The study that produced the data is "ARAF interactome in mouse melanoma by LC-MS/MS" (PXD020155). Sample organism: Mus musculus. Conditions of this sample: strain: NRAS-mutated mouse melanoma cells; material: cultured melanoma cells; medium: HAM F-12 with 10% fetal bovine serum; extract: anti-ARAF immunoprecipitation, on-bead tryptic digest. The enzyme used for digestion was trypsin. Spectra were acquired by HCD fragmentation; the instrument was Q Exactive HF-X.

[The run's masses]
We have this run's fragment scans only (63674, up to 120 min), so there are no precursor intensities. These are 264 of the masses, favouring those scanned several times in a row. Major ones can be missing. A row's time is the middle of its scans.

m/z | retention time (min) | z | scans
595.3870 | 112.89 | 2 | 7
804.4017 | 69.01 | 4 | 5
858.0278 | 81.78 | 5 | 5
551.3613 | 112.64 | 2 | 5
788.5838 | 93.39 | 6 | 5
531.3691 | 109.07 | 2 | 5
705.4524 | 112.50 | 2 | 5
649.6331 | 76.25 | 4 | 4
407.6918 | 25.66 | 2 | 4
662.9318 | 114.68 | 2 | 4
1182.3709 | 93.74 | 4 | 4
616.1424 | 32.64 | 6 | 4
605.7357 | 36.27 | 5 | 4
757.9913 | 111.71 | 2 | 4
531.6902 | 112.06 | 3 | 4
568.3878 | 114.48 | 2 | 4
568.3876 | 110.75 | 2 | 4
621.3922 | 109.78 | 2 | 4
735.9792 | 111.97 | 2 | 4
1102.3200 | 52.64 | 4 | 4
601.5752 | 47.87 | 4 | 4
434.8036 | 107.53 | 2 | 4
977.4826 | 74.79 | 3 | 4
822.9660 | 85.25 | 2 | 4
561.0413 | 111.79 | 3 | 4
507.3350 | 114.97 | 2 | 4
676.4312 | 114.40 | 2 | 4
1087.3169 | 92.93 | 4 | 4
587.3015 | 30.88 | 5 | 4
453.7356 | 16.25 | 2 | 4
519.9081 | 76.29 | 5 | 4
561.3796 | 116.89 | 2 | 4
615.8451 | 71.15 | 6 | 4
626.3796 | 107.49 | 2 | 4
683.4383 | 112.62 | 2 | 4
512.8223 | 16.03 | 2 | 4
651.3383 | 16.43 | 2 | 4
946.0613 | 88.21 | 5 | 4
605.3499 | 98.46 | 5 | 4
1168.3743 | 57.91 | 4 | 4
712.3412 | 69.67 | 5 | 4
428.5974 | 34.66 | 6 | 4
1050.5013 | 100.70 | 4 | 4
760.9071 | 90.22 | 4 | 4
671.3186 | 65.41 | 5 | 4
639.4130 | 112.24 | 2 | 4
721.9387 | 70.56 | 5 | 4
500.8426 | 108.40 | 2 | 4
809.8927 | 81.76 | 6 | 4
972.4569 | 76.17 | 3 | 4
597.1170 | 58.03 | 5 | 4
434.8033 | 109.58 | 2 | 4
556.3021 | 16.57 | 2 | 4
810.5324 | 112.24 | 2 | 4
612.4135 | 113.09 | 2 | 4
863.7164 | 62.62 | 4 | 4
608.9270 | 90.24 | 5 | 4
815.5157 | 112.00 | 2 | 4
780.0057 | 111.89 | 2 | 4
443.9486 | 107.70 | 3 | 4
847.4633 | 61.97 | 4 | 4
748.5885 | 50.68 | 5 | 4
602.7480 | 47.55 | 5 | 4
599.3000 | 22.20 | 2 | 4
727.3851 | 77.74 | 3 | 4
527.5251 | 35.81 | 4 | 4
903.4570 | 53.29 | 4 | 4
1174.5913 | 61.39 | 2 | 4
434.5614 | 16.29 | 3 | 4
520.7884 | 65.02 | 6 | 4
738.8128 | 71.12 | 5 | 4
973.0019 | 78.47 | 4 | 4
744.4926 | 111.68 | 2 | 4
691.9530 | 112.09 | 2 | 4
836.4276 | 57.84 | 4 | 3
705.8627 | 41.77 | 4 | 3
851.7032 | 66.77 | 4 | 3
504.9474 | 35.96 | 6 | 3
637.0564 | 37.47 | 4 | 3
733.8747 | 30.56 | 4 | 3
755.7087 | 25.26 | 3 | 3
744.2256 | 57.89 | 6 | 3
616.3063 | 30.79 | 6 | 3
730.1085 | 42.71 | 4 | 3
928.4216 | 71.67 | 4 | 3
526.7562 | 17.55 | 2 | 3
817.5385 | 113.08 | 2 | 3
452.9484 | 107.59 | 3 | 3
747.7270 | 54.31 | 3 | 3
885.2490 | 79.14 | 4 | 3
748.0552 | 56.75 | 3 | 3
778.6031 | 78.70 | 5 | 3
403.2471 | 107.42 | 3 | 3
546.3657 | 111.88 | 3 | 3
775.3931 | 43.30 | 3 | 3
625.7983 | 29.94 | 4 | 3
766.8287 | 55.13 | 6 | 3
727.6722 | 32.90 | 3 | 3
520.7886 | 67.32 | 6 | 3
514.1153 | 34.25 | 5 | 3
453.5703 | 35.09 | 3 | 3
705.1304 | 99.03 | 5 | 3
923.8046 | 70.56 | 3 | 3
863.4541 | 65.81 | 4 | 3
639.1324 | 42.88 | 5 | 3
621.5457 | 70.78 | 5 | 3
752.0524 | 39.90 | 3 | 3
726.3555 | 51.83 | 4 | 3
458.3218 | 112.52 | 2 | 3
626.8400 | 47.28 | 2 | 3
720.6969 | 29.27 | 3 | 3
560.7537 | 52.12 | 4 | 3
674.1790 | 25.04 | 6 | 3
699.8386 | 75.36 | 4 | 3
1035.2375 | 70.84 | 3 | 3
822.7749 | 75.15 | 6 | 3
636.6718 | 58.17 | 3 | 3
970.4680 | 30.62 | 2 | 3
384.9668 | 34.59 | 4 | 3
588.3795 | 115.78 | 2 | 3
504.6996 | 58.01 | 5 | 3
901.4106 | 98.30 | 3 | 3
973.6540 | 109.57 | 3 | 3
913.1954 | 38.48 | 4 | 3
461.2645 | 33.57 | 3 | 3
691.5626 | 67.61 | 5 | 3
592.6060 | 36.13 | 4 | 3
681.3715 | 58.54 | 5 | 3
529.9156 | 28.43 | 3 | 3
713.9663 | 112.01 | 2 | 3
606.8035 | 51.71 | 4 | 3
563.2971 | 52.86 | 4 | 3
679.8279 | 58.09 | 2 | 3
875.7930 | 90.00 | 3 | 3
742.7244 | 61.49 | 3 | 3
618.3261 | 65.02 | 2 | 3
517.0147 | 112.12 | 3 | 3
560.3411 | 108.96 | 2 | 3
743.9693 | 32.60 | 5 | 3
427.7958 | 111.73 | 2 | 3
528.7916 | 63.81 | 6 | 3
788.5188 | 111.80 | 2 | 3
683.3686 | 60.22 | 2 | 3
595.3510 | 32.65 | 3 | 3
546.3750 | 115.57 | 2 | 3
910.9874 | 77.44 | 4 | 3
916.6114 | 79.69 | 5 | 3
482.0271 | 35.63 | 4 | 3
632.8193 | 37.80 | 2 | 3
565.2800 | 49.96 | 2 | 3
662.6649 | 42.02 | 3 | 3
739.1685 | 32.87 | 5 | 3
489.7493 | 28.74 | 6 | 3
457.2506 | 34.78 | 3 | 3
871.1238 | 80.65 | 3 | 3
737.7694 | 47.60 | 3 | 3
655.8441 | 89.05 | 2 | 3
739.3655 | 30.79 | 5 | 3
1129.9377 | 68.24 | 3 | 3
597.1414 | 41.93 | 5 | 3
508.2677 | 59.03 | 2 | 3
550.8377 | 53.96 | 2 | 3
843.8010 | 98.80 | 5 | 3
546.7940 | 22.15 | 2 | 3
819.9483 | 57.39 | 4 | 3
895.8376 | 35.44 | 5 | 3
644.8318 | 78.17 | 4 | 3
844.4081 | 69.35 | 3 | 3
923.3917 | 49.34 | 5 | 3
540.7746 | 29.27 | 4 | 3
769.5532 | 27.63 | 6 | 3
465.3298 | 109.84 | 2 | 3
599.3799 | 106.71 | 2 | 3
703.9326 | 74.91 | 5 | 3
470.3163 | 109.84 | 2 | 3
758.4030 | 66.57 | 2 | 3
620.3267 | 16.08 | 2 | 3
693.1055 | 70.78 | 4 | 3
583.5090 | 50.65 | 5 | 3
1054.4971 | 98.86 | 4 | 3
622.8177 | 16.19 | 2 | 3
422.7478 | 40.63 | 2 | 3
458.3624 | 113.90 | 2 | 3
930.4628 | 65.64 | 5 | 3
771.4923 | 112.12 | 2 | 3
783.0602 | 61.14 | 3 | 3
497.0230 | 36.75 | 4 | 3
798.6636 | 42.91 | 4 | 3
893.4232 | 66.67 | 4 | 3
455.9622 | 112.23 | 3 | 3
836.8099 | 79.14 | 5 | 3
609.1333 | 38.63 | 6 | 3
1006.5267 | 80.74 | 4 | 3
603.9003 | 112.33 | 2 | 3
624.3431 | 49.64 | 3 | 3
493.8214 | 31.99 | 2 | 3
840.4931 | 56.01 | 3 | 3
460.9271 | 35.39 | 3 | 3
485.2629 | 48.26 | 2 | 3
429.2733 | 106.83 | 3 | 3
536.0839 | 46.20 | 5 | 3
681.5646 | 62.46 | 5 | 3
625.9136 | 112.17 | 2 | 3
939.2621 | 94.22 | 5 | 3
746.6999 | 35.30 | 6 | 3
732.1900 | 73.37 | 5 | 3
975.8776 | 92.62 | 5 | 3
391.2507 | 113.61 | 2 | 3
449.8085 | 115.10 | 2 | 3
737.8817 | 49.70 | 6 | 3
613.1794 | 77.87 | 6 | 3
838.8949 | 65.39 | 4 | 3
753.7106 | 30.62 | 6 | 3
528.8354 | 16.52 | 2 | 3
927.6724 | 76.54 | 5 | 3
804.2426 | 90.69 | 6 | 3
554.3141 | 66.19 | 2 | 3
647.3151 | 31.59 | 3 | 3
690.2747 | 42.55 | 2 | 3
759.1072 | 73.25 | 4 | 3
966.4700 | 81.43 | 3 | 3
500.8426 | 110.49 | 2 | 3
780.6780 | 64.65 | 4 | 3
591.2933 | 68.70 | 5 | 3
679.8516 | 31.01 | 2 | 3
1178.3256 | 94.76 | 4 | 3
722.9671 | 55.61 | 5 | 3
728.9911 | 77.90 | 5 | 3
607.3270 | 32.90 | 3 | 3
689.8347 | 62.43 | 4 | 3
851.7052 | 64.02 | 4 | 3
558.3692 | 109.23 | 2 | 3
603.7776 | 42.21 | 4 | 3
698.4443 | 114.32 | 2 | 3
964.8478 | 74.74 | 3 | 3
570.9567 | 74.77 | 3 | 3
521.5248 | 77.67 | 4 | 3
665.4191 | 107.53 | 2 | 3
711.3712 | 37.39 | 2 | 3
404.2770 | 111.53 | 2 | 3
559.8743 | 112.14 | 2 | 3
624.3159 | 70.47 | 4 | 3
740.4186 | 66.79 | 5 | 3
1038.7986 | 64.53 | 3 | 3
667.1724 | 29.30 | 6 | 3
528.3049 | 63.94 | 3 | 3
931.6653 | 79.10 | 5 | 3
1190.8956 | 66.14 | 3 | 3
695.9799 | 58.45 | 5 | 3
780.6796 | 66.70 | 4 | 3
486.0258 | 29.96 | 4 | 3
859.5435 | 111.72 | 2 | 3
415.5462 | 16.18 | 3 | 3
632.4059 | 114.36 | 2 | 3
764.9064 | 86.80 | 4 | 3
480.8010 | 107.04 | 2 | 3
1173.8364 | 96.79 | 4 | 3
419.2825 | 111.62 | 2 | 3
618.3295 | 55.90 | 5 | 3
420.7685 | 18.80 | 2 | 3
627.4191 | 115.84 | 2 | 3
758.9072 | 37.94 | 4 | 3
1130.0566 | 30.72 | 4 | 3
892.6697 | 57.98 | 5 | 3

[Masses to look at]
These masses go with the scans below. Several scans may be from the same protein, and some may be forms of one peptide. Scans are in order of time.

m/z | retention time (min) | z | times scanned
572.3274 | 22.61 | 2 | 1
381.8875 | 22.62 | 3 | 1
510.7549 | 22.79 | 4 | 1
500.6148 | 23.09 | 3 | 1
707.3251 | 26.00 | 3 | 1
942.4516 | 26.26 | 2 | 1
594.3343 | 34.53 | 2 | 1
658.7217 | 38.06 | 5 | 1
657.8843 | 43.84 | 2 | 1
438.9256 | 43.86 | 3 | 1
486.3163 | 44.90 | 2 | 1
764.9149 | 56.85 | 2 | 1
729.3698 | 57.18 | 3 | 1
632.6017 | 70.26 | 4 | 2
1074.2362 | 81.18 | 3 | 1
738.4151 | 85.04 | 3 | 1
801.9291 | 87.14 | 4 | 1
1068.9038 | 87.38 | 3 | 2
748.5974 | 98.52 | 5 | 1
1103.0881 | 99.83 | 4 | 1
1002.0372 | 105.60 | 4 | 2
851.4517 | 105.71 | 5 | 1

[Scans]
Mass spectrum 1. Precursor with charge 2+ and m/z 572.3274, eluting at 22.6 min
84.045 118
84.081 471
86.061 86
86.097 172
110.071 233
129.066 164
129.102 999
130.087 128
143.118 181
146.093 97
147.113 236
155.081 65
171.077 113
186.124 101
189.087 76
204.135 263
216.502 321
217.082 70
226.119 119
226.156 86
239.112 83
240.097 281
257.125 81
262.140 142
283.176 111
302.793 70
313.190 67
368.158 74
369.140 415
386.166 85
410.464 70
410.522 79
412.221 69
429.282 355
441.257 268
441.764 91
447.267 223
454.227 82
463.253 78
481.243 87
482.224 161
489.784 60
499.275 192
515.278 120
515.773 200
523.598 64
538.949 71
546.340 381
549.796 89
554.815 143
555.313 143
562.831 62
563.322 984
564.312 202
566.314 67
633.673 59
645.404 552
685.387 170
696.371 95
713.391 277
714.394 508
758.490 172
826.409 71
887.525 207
Candidate sequences: {"QQEIVVSRGK": 0.99}
Marked peaks:
- 147.113: y1 +K
- 204.135: y2 +G
- 447.267: y4 +SR
- 546.340: y5 +V
- 645.404: y6 +V
- 758.490: y7 +I
- 887.525: y8 +E
- 257.125: b2 +QQ
- 386.166: b3 +E
- 499.275: b9++
- 129.102: y1-H2O
- 130.087: y1-NH3
- 186.124: y2-H2O
- 239.112: b2-H2O
- 240.097: b2-NH3
- 368.158: b3-H2O
- 369.140: b3-NH3
- 481.243: b4-H2O
- 482.224: b4-NH3
- 563.322: p-H2O++
- 84.045: immonium E-H2O
- 84.081: immonium K-NH3
- 86.097: immonium L/I

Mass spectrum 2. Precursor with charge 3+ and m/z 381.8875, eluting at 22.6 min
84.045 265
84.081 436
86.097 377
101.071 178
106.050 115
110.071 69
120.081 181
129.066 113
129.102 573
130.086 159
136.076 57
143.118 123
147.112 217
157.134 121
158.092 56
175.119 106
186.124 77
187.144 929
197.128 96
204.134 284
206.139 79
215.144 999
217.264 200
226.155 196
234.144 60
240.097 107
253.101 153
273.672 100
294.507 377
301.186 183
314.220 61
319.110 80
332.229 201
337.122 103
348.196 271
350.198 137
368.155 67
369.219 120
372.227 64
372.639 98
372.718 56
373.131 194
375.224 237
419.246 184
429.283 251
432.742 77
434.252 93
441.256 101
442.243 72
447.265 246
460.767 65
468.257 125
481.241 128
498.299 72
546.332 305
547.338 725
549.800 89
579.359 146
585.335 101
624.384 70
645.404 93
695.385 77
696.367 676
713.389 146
Same neutral mass as scan 1, at another charge and at about the same time. Recurring here: that scan's y1, y2, y4, y5 and y6.
Candidate sequences: {"QQEIVVSRGK": 0.99}
Marked peaks:
- 147.112: y1 +K
- 204.134: y2 +G
- 447.265: y4 +SR
- 546.332: y5 +V
- 273.672: y5++
- 645.404: y6 +V
- 129.102: y1-H2O
- 130.086: y1-NH3
- 186.124: y2-H2O
- 240.097: b2-NH3
- 368.155: b3-H2O
- 481.241: b4-H2O
- 101.071: a1
- 84.045: immonium E-H2O
- 84.081: immonium K-NH3
- 86.097: immonium L/I

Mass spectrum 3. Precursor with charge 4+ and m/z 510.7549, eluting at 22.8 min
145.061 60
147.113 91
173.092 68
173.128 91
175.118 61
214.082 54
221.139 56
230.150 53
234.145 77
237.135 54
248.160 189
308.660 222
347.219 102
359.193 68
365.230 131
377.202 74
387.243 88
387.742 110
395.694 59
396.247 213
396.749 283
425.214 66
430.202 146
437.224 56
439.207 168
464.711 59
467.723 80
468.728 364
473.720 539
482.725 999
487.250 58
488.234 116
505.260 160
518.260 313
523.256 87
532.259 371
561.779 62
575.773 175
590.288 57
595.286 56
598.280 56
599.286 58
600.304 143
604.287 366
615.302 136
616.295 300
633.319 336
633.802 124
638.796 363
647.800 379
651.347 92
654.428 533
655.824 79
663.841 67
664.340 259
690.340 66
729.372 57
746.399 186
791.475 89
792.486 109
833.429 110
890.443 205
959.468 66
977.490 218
Candidate sequences: {"RRSTDSSSSVSGSLQQETK": 0.99}
Marked peaks:
- 147.113: y1 +K
- 248.160: y2 +T
- 377.202: y3 +E
- 505.260: y4 +Q
- 633.319: y5 +Q
- 746.399: y6 +L
- 833.429: y7 +S
- 890.443: y8 +G
- 977.490: y9 +S
- 308.660: b5++
- 395.694: b7++ +SS
- 439.207: b8++ +S
- 482.725: b9++ +S
- 532.259: b10++ +V
- 575.773: b11++ +S
- 604.287: b12++ +G
- 647.800: b13++ +S
- 598.280: b17+++
- 230.150: y2-H2O
- 359.193: y3-H2O
- 487.250: y4-H2O
- 488.234: y4-NH3
- 615.302: y5-H2O
- 616.295: y5-NH3
- 729.372: y6-NH3
- 437.224: y8-NH3++
- 959.468: y9-H2O
- 599.286: b5-NH3
- 430.202: b8-H2O++
- 473.720: b9-H2O++
- 523.256: b10-H2O++
- 595.286: b12-H2O++
- 638.796: b13-H2O++
- 145.061: int(SG)

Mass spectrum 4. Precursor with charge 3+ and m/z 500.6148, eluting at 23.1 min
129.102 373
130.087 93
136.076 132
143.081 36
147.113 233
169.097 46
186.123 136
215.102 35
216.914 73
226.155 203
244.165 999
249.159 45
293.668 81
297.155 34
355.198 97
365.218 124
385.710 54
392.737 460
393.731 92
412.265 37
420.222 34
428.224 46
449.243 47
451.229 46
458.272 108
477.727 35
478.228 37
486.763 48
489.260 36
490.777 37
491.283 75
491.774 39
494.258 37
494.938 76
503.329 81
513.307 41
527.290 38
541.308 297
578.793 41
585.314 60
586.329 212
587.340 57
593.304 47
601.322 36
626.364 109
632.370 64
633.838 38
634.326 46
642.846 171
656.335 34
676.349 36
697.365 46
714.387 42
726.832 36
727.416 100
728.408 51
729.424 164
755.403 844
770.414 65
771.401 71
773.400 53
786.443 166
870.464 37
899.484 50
Candidate sequences: {"TRSLQQGPESLRK": 0.99}
Marked peaks:
- 147.113: y1 +K
- 503.329: y4 +SLR
- 632.370: y5 +E
- 729.424: y6 +P
- 365.218: y6++
- 786.443: y7 +G
- 393.731: y7++
- 458.272: b4
- 586.329: b5 +Q
- 293.668: b5++
- 714.387: b6 +Q
- 771.401: b7 +G
- 129.102: y1-H2O
- 130.087: y1-NH3
- 449.243: y8-NH3++
- 697.365: b6-NH3
- 494.938: p-NH3+++

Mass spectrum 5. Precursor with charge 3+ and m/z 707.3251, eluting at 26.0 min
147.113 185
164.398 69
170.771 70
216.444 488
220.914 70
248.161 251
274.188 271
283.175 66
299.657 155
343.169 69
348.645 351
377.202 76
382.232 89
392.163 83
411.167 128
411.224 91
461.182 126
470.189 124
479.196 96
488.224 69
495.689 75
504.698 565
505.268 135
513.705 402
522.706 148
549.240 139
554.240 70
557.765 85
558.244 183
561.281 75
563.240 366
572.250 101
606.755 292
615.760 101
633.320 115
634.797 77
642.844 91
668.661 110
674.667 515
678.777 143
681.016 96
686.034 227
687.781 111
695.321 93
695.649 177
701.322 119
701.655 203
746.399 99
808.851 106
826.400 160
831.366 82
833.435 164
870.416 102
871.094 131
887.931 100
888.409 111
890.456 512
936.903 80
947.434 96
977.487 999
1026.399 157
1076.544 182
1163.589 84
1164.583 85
Relative to scan 3, the neutral mass is about 79.96 Da heavier. Shared peaks include that scan's y2, y3, y4, y5, y6, y7, y8 and y9. Shifted by that mass, divided by the ion's charge: that scan's b5++ to 348.645, b8++ to 479.196, b9++ to 522.706, b10++ to 572.250, b11++ to 615.760.
Candidate sequences: {"RRS[+79.9663]TDSSSSVSGSLQQETK": 0.80, "RRST[+79.9663]DSSSSVSGSLQQETK": 0.15}
The peaks do not settle the modification site.
Marked peaks, assuming the first:
- 147.113: y1 +K
- 248.161: y2 +T
- 377.202: y3 +E
- 505.268: y4 +Q
- 633.320: y5 +Q
- 746.399: y6 +L
- 833.435: y7 +S
- 890.456: y8 +G
- 977.487: y9 +S
- 1076.544: y10 +V
- 1163.589: y11 +S
- 348.645: b5++
- 392.163: b6++ +S
- 479.196: b8++ +SS
- 522.706: b9++ +S
- 572.250: b10++ +V
- 615.760: b11++ +S
- 687.781: b13++ +GS
- 936.903: b17++
- 382.232: b3-H3PO4
- 563.240: b4-H2O
- 299.657: b5-H3PO4++
- 343.169: b6-H3PO4++
- 470.189: b8-H2O++
- 1026.399: b9-H2O
- 513.705: b9-H2O++
- 606.755: b11-H2O++
- 678.777: b13-H2O++
- 887.931: b17-H3PO4++
- 674.667: p-H3PO4+++
- 701.322: p-H2O+++
- 701.655: p-NH3+++
- 1164.583: y11 iso1

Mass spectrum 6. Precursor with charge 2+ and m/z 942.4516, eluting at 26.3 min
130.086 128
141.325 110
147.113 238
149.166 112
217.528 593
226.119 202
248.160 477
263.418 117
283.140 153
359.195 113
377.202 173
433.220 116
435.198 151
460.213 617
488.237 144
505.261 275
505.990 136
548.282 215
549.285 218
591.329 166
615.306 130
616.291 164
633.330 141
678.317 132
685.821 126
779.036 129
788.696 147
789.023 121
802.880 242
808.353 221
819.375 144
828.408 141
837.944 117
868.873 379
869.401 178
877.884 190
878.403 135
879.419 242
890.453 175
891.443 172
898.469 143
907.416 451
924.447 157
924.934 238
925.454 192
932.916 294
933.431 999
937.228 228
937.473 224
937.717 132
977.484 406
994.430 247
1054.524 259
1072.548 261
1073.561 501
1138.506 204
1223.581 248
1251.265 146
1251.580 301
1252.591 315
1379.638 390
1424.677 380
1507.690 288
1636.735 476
Relative to scan 3, this peptide measures about 156.10 Da lighter. The peaks in common include scan 3's y1, y2, y3, y4, y5, y8 and y9.
Candidate sequences: {"RSTDSSSSVSGSLQQETK": 0.99}
Marked peaks:
- 147.113: y1 +K
- 248.160: y2 +T
- 377.202: y3 +E
- 505.261: y4 +Q
- 633.330: y5 +Q
- 890.453: y8 +GSL
- 977.484: y9 +S
- 1424.677: y14
- 460.213: b4
- 808.353: b8
- 907.416: b9 +V
- 994.430: b10 +S
- 1138.506: b12 +GS
- 1251.580: b13 +L
- 1379.638: b14 +Q
- 1507.690: b15 +Q
- 1636.735: b16 +E
- 869.401: b17++ +T
- 130.086: y1-NH3
- 359.195: y3-H2O
- 488.237: y4-NH3
- 615.306: y5-H2O
- 616.291: y5-NH3
- 879.419: a9
- 1223.581: a13
- 933.431: p-H2O++
- 1252.591: b13 iso1

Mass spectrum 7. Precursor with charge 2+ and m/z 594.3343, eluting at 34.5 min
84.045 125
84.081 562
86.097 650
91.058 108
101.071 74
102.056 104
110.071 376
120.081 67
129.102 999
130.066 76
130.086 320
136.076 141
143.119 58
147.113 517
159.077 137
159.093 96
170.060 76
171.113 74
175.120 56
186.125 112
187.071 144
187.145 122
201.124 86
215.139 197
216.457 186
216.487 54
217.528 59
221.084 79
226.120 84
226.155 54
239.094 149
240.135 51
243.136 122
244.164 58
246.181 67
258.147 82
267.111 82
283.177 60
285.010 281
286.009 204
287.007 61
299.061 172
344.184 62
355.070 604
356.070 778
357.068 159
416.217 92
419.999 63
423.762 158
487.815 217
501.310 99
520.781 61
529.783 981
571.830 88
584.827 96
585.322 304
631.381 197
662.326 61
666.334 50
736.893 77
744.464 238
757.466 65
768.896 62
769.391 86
Candidate sequences: {"GESGILGKEGLK": 0.90}
Marked peaks:
- 147.113: y1 +K
- 631.381: y6
- 744.464: y7 +L
- 501.310: y10++ +SGI
- 187.071: b2 +GE
- 129.102: y1-H2O
- 130.086: y1-NH3
- 159.077: a2
- 585.322: p-H2O++
- 240.135: int(SGI-H2O)
- 258.147: int(SGI)
- 84.045: immonium E-H2O
- 84.081: immonium K-NH3
- 86.097: immonium L/I
- 102.056: immonium E

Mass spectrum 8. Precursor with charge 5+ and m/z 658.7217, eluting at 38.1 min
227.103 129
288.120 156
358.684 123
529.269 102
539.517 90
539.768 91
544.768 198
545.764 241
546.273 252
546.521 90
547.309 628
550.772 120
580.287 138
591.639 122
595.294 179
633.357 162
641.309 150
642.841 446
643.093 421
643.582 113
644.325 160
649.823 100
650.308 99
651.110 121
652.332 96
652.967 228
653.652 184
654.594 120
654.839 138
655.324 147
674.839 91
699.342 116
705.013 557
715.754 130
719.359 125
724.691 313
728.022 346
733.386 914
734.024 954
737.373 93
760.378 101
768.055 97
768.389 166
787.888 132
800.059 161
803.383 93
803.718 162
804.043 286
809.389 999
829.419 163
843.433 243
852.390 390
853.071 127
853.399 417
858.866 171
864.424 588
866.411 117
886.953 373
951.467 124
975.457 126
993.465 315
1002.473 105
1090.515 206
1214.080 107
Candidate sequences: {"NHIRTDDVHAKDNTRPGANSPEMWSEAIK": 0.90}
Marked peaks:
- 547.309: y5
- 733.386: y6 +W
- 864.424: y7 +M
- 993.465: y8 +E
- 1090.515: y9 +P
- 545.764: y9++
- 737.373: b6
- 852.390: b7 +D
- 951.467: b8 +V
- 544.768: b9++ +H
- 580.287: b10++ +A
- 644.325: b11++ +K
- 809.389: b14++ +DNT
- 705.013: b19+++
- 734.024: b20+++ +S
- 853.071: b23+++ +PEM
- 358.684: y6-NH3++
- 975.457: y8-H2O
- 719.359: b6-H2O
- 655.324: p-NH3^5
- 227.103: int(PE)
- 288.120: int(SEA)
- 853.399: b7 iso1

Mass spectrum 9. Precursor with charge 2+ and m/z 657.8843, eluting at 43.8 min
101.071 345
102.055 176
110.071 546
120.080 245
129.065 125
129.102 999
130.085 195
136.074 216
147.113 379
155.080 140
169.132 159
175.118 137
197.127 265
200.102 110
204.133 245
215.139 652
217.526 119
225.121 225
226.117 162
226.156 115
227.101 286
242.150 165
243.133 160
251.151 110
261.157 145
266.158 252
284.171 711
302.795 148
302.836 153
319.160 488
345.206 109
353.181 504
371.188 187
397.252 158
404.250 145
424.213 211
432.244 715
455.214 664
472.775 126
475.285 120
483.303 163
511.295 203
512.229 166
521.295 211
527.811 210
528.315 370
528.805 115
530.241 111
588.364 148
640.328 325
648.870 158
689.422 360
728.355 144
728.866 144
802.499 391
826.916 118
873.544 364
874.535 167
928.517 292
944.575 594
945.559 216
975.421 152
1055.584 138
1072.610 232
Candidate sequences: {"EIQAALTLAKEK": 0.99}
Marked peaks:
- 147.113: y1 +K
- 404.250: y3 +KE
- 475.285: y4 +A
- 588.364: y5 +L
- 689.422: y6 +T
- 345.206: y6++
- 802.499: y7 +L
- 873.544: y8 +A
- 944.575: y9 +A
- 243.133: b2 +EI
- 371.188: b3 +Q
- 129.102: y1-H2O
- 130.085: y1-NH3
- 527.811: y10-H2O++
- 528.315: y10-NH3++
- 225.121: b2-H2O
- 353.181: b3-H2O
- 424.213: b4-H2O
- 102.055: a1
- 215.139: a2
- 648.870: p-H2O++
- 101.071: immonium Q

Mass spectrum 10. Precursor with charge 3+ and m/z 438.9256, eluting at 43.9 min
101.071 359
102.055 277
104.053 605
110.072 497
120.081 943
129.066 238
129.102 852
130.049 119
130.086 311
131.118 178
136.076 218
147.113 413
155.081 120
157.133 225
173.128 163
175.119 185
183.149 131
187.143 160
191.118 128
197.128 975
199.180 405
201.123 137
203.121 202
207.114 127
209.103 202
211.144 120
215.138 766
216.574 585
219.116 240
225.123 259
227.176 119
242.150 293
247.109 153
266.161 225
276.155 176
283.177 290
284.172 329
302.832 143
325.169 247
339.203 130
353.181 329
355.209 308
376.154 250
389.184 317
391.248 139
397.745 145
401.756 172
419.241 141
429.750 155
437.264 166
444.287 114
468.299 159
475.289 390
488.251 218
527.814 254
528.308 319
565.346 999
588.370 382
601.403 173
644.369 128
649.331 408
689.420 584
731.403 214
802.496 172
The same neutral mass as scan 9, in a different charge state and at about the same time. The peaks in common include scan 9's y1, y4, y5, y6 and y7.
Candidate sequences: {"EIQAALTLAKEK": 0.99}
Marked peaks:
- 147.113: y1 +K
- 276.155: y2 +E
- 475.289: y4 +AK
- 588.370: y5 +L
- 689.420: y6 +T
- 802.496: y7 +L
- 401.756: y7++
- 129.102: y1-H2O
- 130.086: y1-NH3
- 527.814: y10-H2O++
- 528.308: y10-NH3++
- 225.123: b2-H2O
- 353.181: b3-H2O
- 102.055: a1
- 215.138: a2
- 101.071: immonium Q
Probably mixed in: LQM[+15.9949]VEMPLAHK (3+, m/z 438.23): b2 242.150, y2 284.172, y3 355.209, b3 389.184, b4 488.251, y5 565.346

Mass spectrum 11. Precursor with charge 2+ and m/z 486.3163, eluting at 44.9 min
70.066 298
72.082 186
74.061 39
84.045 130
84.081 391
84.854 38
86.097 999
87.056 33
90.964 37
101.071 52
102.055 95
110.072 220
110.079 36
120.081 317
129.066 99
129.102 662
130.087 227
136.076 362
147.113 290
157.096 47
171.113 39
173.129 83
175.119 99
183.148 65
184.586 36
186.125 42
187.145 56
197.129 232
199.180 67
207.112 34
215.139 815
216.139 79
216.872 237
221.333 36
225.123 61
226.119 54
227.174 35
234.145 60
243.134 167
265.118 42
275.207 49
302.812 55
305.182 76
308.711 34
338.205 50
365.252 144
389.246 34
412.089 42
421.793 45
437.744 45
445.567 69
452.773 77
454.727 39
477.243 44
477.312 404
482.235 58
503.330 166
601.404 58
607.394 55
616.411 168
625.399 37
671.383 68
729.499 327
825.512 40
Candidate sequences: {"EILIRLSK": 0.99}
Marked peaks:
- 147.113: y1 +K
- 234.145: y2 +S
- 503.330: y4 +RL
- 616.411: y5 +I
- 308.711: y5++
- 729.499: y6 +L
- 365.252: y6++
- 421.793: y7++ +I
- 243.134: b2 +EI
- 625.399: b5 +LIR
- 825.512: b7 +LS
- 129.102: y1-H2O
- 130.087: y1-NH3
- 225.123: b2-H2O
- 338.205: b3-H2O
- 607.394: b5-H2O
- 102.055: a1
- 215.139: a2
- 477.312: p-H2O++
- 199.180: int(IL-CO)
- 227.174: int(IL)
- 84.045: immonium E-H2O
- 84.081: immonium K-NH3
- 86.097: immonium L/I

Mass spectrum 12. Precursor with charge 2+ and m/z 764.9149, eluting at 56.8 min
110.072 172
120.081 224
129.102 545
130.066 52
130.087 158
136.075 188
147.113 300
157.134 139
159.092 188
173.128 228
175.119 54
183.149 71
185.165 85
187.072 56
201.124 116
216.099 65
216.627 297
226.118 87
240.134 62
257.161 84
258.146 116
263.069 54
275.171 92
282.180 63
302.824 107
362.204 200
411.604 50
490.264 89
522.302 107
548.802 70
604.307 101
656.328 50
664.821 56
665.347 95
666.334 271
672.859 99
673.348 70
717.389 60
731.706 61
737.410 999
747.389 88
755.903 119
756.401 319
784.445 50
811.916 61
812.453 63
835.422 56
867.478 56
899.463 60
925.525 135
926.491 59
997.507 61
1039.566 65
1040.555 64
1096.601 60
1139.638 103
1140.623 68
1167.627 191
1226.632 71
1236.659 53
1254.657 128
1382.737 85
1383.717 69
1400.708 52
Candidate sequences: {"ALWDRGLLNGASQK": 0.99}
Marked peaks:
- 147.113: y1 +K
- 275.171: y2 +Q
- 362.204: y3 +S
- 490.264: y5 +GA
- 604.307: y6 +N
- 717.389: y7 +L
- 522.302: y10++ +RGL
- 672.859: y12++ +WD
- 812.453: b7
- 925.525: b8 +L
- 1039.566: b9 +N
- 1096.601: b10 +G
- 548.802: b10++
- 1167.627: b11 +A
- 1254.657: b12 +S
- 1382.737: b13 +Q
- 129.102: y1-H2O
- 130.087: y1-NH3
- 257.161: y2-H2O
- 258.146: y2-NH3
- 1140.623: y11-H2O
- 1236.659: b12-H2O
- 157.134: a2
- 784.445: a7
- 1139.638: a11
- 755.903: p-H2O++
- 756.401: p-NH3++
- 216.099: int(GAS)
- 159.092: immonium W

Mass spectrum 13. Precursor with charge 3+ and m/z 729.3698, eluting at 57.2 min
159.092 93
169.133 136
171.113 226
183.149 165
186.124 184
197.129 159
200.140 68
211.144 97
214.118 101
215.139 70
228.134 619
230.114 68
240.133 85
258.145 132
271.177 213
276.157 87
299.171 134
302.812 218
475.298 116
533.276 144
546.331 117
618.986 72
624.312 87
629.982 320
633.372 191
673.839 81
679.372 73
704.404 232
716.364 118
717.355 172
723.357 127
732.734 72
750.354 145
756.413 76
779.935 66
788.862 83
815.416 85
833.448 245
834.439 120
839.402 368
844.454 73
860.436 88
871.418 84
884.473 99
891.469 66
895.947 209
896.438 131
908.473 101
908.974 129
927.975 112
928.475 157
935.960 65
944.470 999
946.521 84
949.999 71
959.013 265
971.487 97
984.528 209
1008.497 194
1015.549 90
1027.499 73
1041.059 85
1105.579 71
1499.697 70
Candidate sequences: {"GLGAPLTDDQQSRLSEEIEK": 0.90}
Marked peaks:
- 276.157: y2 +EK
- 839.402: y14++
- 895.947: y15++ +L
- 944.470: y16++ +P
- 1008.497: y18++ +GA
- 171.113: b2 +GL
- 228.134: b3 +G
- 299.171: b4 +A
- 258.145: y2-H2O
- 935.960: y16-NH3++
- 971.487: y17-NH3++
- 200.140: a3
- 271.177: a4
- 723.357: p-H2O+++

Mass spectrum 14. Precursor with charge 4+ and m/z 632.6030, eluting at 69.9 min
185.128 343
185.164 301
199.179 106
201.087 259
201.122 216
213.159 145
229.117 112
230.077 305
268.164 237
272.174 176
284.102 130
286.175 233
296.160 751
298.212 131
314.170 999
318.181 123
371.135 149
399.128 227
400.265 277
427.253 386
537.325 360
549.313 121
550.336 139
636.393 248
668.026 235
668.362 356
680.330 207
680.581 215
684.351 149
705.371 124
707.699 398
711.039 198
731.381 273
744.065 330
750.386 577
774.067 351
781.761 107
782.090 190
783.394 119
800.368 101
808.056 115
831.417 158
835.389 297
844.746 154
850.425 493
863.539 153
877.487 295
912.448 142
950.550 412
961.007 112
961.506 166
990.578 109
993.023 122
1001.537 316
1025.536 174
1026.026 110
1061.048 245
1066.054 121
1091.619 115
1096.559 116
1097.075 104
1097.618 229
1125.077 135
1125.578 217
Candidate sequences: {"ALIVEPSRELAEQTLNNVKQFK": 0.90}
Marked peaks:
- 550.336: y4
- 877.487: y7 +NNV
- 990.578: y8 +L
- 1091.619: y9 +T
- 1001.537: y17++
- 668.026: y17+++
- 1066.054: y18++ +E
- 711.039: y18+++
- 744.065: y19+++ +V
- 781.761: y20+++ +I
- 185.128: b2 +AL
- 298.212: b3 +I
- 993.023: y17-NH3++
- 668.362: y17+++ iso1
- 782.090: y20+++ iso1

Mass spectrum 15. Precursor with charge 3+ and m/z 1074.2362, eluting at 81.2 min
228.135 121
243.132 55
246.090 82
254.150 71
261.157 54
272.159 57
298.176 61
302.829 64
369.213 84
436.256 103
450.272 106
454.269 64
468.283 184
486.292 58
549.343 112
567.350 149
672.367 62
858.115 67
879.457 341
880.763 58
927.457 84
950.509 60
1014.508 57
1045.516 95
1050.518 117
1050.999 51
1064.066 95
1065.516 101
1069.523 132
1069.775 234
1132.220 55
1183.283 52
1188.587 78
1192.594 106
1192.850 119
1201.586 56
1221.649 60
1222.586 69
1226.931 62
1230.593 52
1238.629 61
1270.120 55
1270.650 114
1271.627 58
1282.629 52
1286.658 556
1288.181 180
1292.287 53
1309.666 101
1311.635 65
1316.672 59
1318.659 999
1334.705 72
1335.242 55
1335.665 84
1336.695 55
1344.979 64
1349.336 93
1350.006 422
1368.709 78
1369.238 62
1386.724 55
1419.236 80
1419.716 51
Candidate sequences: {"VATLTVPPAEDVQPSAQQLELLELEM[+15.9949]RAR": 0.60, "something unlisted": 0.40}
Marked peaks:
- 950.509: y16++
- 1064.066: y18++ +VQ
- 1270.120: y22++
- 1318.659: y23++ +P
- 272.159: b3 +VAT
- 486.292: b5 +LT
- 1309.666: y23-H2O++
- 254.150: b3-H2O
- 468.283: b5-H2O
- 567.350: b6-H2O
- 298.176: int(TVP)

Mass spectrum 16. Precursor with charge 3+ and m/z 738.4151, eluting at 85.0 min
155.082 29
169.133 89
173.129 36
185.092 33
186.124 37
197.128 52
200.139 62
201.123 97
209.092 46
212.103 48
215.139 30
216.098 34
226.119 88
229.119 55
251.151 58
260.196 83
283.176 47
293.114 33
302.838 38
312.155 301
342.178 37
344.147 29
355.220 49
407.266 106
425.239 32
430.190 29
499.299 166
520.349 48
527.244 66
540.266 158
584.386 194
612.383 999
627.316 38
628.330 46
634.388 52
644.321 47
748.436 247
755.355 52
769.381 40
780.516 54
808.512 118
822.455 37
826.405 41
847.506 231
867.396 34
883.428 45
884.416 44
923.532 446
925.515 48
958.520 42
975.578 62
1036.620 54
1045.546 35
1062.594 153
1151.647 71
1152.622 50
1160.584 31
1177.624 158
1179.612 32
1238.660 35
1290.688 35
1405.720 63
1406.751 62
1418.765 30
Candidate sequences: {"SRAIAIPVDLDSQVNNLFLK": 0.99}
Marked peaks:
- 260.196: y2 +LK
- 407.266: y3 +F
- 520.349: y4 +L
- 634.388: y5 +N
- 748.436: y6 +N
- 847.506: y7 +V
- 1062.594: y9 +SQ
- 1177.624: y10 +D
- 1290.688: y11 +L
- 1405.720: y12 +D
- 499.299: b5
- 612.383: b6 +I
- 355.220: b7++ +P
- 808.512: b8 +V
- 923.532: b9 +D
- 1036.620: b10 +L
- 1151.647: b11 +D
- 1238.660: b12 +S
- 1160.584: y10-NH3
- 584.386: a6
- 169.133: int(PV-CO)
- 197.128: int(PV)
- 201.123: int(DL-CO)
- 216.098: int(SQ)
- 229.119: int(DL)
- 312.155: int(PVD)
- 342.178: int(QVN)
- 344.147: int(DLD)
- 425.239: int(IPVD)
- 540.266: int(PVDLD)

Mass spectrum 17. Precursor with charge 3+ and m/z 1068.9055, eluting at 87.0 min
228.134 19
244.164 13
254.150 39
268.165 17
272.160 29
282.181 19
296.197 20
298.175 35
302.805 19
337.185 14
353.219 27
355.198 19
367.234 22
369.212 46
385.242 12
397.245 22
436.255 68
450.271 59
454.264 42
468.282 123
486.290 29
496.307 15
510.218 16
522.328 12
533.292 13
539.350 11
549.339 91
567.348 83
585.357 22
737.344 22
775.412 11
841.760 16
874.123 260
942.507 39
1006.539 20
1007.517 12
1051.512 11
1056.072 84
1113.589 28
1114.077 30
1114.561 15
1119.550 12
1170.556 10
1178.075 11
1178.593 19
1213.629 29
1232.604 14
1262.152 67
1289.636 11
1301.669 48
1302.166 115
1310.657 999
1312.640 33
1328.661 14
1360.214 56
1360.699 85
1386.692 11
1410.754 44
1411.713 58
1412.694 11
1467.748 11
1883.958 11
Candidate sequences: {"VATLTVPPAEDVQPSAQQLELLELEMRAR": 0.90}
Marked peaks:
- 533.292: y4
- 775.412: y6 +LE
- 942.507: y16++
- 1006.539: y17++ +Q
- 1056.072: y18++ +V
- 1113.589: y19++ +D
- 1213.629: y21++ +AE
- 1262.152: y22++ +P
- 1310.657: y23++ +P
- 1360.214: y24++ +V
- 1410.754: y25++ +T
- 272.160: b3 +VAT
- 385.242: b4 +L
- 486.290: b5 +T
- 585.357: b6 +V
- 1301.669: y23-H2O++
- 1302.166: y23-NH3++
- 254.150: b3-H2O
- 367.234: b4-H2O
- 468.282: b5-H2O
- 567.348: b6-H2O
- 244.164: a3
- 228.134: int(VQ)
- 298.175: int(TVP)
- 510.218: int(PPAED)

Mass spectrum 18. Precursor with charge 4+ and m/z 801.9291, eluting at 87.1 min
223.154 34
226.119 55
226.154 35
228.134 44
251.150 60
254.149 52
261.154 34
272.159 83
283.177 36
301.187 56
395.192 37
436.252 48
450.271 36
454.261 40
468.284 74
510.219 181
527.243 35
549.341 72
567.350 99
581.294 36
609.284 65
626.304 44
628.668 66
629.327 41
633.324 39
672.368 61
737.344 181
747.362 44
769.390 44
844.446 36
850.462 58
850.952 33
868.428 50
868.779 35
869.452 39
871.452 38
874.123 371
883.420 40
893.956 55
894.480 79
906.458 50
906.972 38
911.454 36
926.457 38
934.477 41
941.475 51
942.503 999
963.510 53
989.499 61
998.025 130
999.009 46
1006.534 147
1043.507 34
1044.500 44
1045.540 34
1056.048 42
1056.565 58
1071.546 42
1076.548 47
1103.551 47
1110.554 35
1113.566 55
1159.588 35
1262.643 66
Same neutral mass as scan 17, in a different charge state and at about the same time. Shared peaks include that scan's b3, y16++, y17++, y18++ and y19++.
Candidate sequences: {"VATLTVPPAEDVQPSAQQLELLELEMRAR": 0.90}
Marked peaks:
- 850.462: y14++
- 942.503: y16++ +PS
- 628.668: y16+++
- 1006.534: y17++ +Q
- 1056.048: y18++ +V
- 1113.566: y19++ +D
- 874.123: y23+++
- 272.159: b3 +VAT
- 998.025: y17-NH3++
- 254.149: b3-H2O
- 468.284: b5-H2O
- 567.350: b6-H2O
- 1076.548: b11-H2O
- 226.119: int(QP)
- 228.134: int(VQ)
- 395.192: int(PPAE)
- 510.219: int(PPAED)
- 609.284: int(PPAEDV)

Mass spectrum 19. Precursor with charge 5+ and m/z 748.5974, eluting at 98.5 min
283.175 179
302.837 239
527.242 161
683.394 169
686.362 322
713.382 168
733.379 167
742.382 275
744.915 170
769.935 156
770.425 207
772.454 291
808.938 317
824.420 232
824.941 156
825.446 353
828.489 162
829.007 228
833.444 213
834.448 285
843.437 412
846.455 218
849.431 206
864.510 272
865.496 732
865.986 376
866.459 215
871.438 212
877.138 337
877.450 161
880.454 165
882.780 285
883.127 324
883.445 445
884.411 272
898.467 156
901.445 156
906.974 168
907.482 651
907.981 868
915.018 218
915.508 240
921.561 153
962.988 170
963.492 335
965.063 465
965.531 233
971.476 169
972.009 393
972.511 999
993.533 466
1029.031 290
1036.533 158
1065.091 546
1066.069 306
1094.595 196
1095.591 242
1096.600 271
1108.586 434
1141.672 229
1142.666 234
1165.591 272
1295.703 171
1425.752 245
Candidate sequences: {"LLEDLVYFVTGGTNSGQDVLEVVFSKPNRERQK at M+1": 0.90}
Marked peaks:
- 808.938: y13++
- 865.496: y14++ +L
- 915.018: y15++ +V
- 1065.091: y18++ +GQD
- 1108.586: y19++ +S
- 1165.591: y20++ +N
- 882.780: y24+++
- 683.394: b6
- 846.455: b7 +Y
- 993.533: b8 +F
- 686.362: y11-NH3++
- 965.531: a8

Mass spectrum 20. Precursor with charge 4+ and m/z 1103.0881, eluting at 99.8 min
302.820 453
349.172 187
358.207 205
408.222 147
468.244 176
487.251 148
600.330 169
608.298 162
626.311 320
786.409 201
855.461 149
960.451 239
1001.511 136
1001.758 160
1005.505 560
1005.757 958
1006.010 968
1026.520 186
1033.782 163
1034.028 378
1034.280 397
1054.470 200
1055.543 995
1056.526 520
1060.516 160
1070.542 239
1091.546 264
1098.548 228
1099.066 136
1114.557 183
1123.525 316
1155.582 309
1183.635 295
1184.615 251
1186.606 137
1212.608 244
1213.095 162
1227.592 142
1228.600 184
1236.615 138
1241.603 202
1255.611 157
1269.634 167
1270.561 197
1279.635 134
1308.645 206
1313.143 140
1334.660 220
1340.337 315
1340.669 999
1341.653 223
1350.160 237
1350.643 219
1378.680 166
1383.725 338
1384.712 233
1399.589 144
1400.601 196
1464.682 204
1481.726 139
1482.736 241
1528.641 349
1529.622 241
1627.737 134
Candidate sequences: {"YLLPSLEKELFLAEHSDLEEGGLDLNVSLKPVSFYISDK at M+1": 0.85, "something unlisted": 0.15}
Marked peaks:
- 349.172: y3 +SDK
- 1055.543: y9
- 1183.635: y10 +K
- 1383.725: y12 +SL
- 855.461: y15++ +LNV
- 1155.582: y21++
- 1269.634: y23++ +DL
- 1313.143: y24++ +S
- 1481.726: y27++ +AEH
- 1340.337: y36+++
- 1005.505: y36++++
- 1033.782: y37++++ +L
- 1114.557: b19++
- 786.409: b20+++ +E
- 1350.160: b24++
- 608.298: y5-NH3
- 1227.592: b22-NH3++
- 1341.653: b24-NH3++
- 1098.548: p-NH3++++
- 1005.757: y36++++ iso1
- 1006.010: y36++++ iso2
- 1034.028: y37++++ iso1
- 1034.280: y37++++ iso2
- 1340.669: y36+++ iso1

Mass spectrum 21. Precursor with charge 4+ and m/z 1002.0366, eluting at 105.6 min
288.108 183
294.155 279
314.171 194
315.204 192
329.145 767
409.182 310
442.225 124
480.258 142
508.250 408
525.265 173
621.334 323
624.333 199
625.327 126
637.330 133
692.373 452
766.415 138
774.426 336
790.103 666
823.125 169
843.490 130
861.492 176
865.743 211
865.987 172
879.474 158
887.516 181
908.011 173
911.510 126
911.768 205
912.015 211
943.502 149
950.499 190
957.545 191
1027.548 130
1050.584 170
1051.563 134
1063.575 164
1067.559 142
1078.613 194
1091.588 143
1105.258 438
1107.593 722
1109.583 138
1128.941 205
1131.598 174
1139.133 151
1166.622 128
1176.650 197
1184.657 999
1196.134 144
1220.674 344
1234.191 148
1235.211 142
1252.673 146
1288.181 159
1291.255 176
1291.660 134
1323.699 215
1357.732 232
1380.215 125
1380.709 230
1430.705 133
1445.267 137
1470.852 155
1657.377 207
Candidate sequences: {"GHVDVLAPTVQELAALEKEAQTSFLHLGYLPNQLFR": 0.90}
Marked peaks:
- 774.426: y6
- 887.516: y7 +L
- 1050.584: y8 +Y
- 1107.593: y9 +G
- 1220.674: y10 +L
- 1357.732: y11 +H
- 1067.559: y18++
- 1131.598: y19++ +K
- 1196.134: y20++ +E
- 1252.673: y21++ +L
- 1288.181: y22++ +A
- 1323.699: y23++ +A
- 1657.377: y29++
- 1105.258: y29+++
- 1128.941: y30+++ +A
- 1166.622: y31+++ +L
- 294.155: b3 +GHV
- 409.182: b4 +D
- 508.250: b5 +V
- 621.334: b6 +L
- 692.373: b7 +A
- 1027.548: b20-H2O++
- 1091.588: b21-H2O++
- 480.258: a5
- 314.171: int(VDV)
- 329.145: int(EAQ)

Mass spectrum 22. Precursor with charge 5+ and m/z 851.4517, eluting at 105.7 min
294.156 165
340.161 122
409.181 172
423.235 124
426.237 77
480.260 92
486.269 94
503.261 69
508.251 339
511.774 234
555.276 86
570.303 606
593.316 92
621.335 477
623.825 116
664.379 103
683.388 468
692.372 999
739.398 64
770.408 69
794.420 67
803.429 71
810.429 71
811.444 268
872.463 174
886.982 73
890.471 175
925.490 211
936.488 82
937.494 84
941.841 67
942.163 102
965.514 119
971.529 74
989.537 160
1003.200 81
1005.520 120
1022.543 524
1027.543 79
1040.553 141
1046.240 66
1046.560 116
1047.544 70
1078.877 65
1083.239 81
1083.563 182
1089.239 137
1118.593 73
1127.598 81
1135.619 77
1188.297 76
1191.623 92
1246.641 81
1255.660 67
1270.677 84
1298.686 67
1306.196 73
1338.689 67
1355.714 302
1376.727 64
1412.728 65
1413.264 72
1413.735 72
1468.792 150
Against scan 21, the neutral mass is about 248.10 Da heavier. The peaks in common include scan 21's b3, b4, b5, b6 and b7. Moved by the same mass: that scan's y6 to 1022.543 (y8 here), y7 to 1135.619 (y9 here), y8 to 1298.686 (y10 here), y9 to 1355.714 (y11 here), y10 to 1468.792 (y12 here).
Candidate sequences: {"GHVDVLAPTVQELAALEKEAQTSFLHLGYLPNQLFRTF": 0.99}
Marked peaks:
- 423.235: y3 +RTF
- 570.303: y4 +F
- 683.388: y5 +L
- 811.444: y6 +Q
- 925.490: y7 +N
- 1022.543: y8 +P
- 511.774: y8++
- 1135.619: y9 +L
- 1298.686: y10 +Y
- 1355.714: y11 +G
- 1468.792: y12 +L
- 803.429: y13++ +H
- 1027.543: y17++
- 1191.623: y20++ +EAQ
- 1255.660: y21++ +K
- 1376.727: y23++ +LE
- 941.841: y24+++ +A
- 965.514: y25+++ +A
- 1003.200: y26+++ +L
- 294.156: b3 +GHV
- 409.181: b4 +D
- 508.251: b5 +V
- 621.335: b6 +L
- 692.372: b7 +A
- 890.471: b9 +PT
- 989.537: b10 +V
- 1246.641: b12 +QE
- 623.825: b12++
- 872.463: b17++
- 794.420: y6-NH3
- 1005.520: y8-NH3
- 503.261: y8-NH3++
- 1118.593: y9-NH3
- 1338.689: y11-NH3
- 971.529: b10-H2O
- 486.269: b10-H2O++
- 1413.735: b14-NH3
- 664.379: a7
- 340.161: int(PNQ)
- 426.237: int(PTVQ)
- 555.276: int(PTVQE)

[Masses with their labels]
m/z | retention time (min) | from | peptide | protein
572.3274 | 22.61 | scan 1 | QQEIVVSRGK | Sf3b3
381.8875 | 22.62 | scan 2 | QQEIVVSRGK | Sf3b3
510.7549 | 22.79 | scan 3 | RRSTDSSSSVSGSLQQETK | Caap1
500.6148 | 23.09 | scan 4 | TRSLQQGPESLRK | Triobp
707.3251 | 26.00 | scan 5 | RRS[+79.9663]TDSSSSVSGSLQQETK (site uncertain) | Caap1
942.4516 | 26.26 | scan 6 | RSTDSSSSVSGSLQQETK | Caap1
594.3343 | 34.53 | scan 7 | GESGILGKEGLK | Prpf4
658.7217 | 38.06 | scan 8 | NHIRTDDVHAKDNTRPGANSPEMWSEAIK | Ddx1
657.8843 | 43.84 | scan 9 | EIQAALTLAKEK | Hsd17b10
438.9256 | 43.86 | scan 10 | EIQAALTLAKEK | Hsd17b10
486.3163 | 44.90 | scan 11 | EILIRLSK | Itpr1 (or a close relative)
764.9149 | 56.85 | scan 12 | ALWDRGLLNGASQK | Sf3b3
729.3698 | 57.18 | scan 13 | GLGAPLTDDQQSRLSEEIEK | Triobp
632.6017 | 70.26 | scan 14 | ALIVEPSRELAEQTLNNVKQFK | Ddx1
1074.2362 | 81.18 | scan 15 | VATLTVPPAEDVQPSAQQLELLELEM[+15.9949]RAR (uncertain) | Caap1, if the peptide is right
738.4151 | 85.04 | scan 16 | SRAIAIPVDLDSQVNNLFLK | Itpr1
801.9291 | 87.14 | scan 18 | VATLTVPPAEDVQPSAQQLELLELEMRAR | Caap1
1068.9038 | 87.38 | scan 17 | VATLTVPPAEDVQPSAQQLELLELEMRAR | Caap1
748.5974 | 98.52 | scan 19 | LLEDLVYFVTGGTNSGQDVLEVVFSKPNRERQK at M+1 | Itpr1
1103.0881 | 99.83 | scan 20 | YLLPSLEKELFLAEHSDLEEGGLDLNVSLKPVSFYISDK at M+1 | Caap1
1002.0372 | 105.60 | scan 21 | GHVDVLAPTVQELAALEKEAQTSFLHLGYLPNQLFR | Ddx1
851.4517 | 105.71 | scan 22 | GHVDVLAPTVQELAALEKEAQTSFLHLGYLPNQLFRTF | Ddx1

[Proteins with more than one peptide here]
- Scans 1, 2 and 12: 2 peptides of Splicing factor 3B subunit 3 (Sf3b3, Q921M3). These scans cover residues 27-36 and 1075-1088 of its 1217 residues.
- Scans 3, 5, 6, 17, 18 and 20: 4 peptides of Caspase activity and apoptosis inhibitor 1 (Caap1, Q8VDY9). These scans cover residues 66-123 and 313-341 of its 356 residues. Scan 15 may belong here too.
- Scans 4 and 13: 2 peptides of TRIO and F-actin-binding protein (Triobp, Q99KW3). These scans cover residues 1659-1678 and 1827-1839 of its 2014 residues.
- Scans 8, 14, 21 and 22: 4 peptides of ATP-dependent RNA helicase DDX1 (Ddx1, Q91VR5). These scans cover residues 289-310, 462-490 and 703-740 of its 740 residues.
- Scans 11, 16 and 19: 3 peptides of Inositol 1,4,5-trisphosphate-gated calcium channel ITPR1 (Itpr1, P11881). These scans cover residues 476-508, 1178-1185 and 1545-1564 of its 2749 residues. 1 of the peptides could also come from a close relative.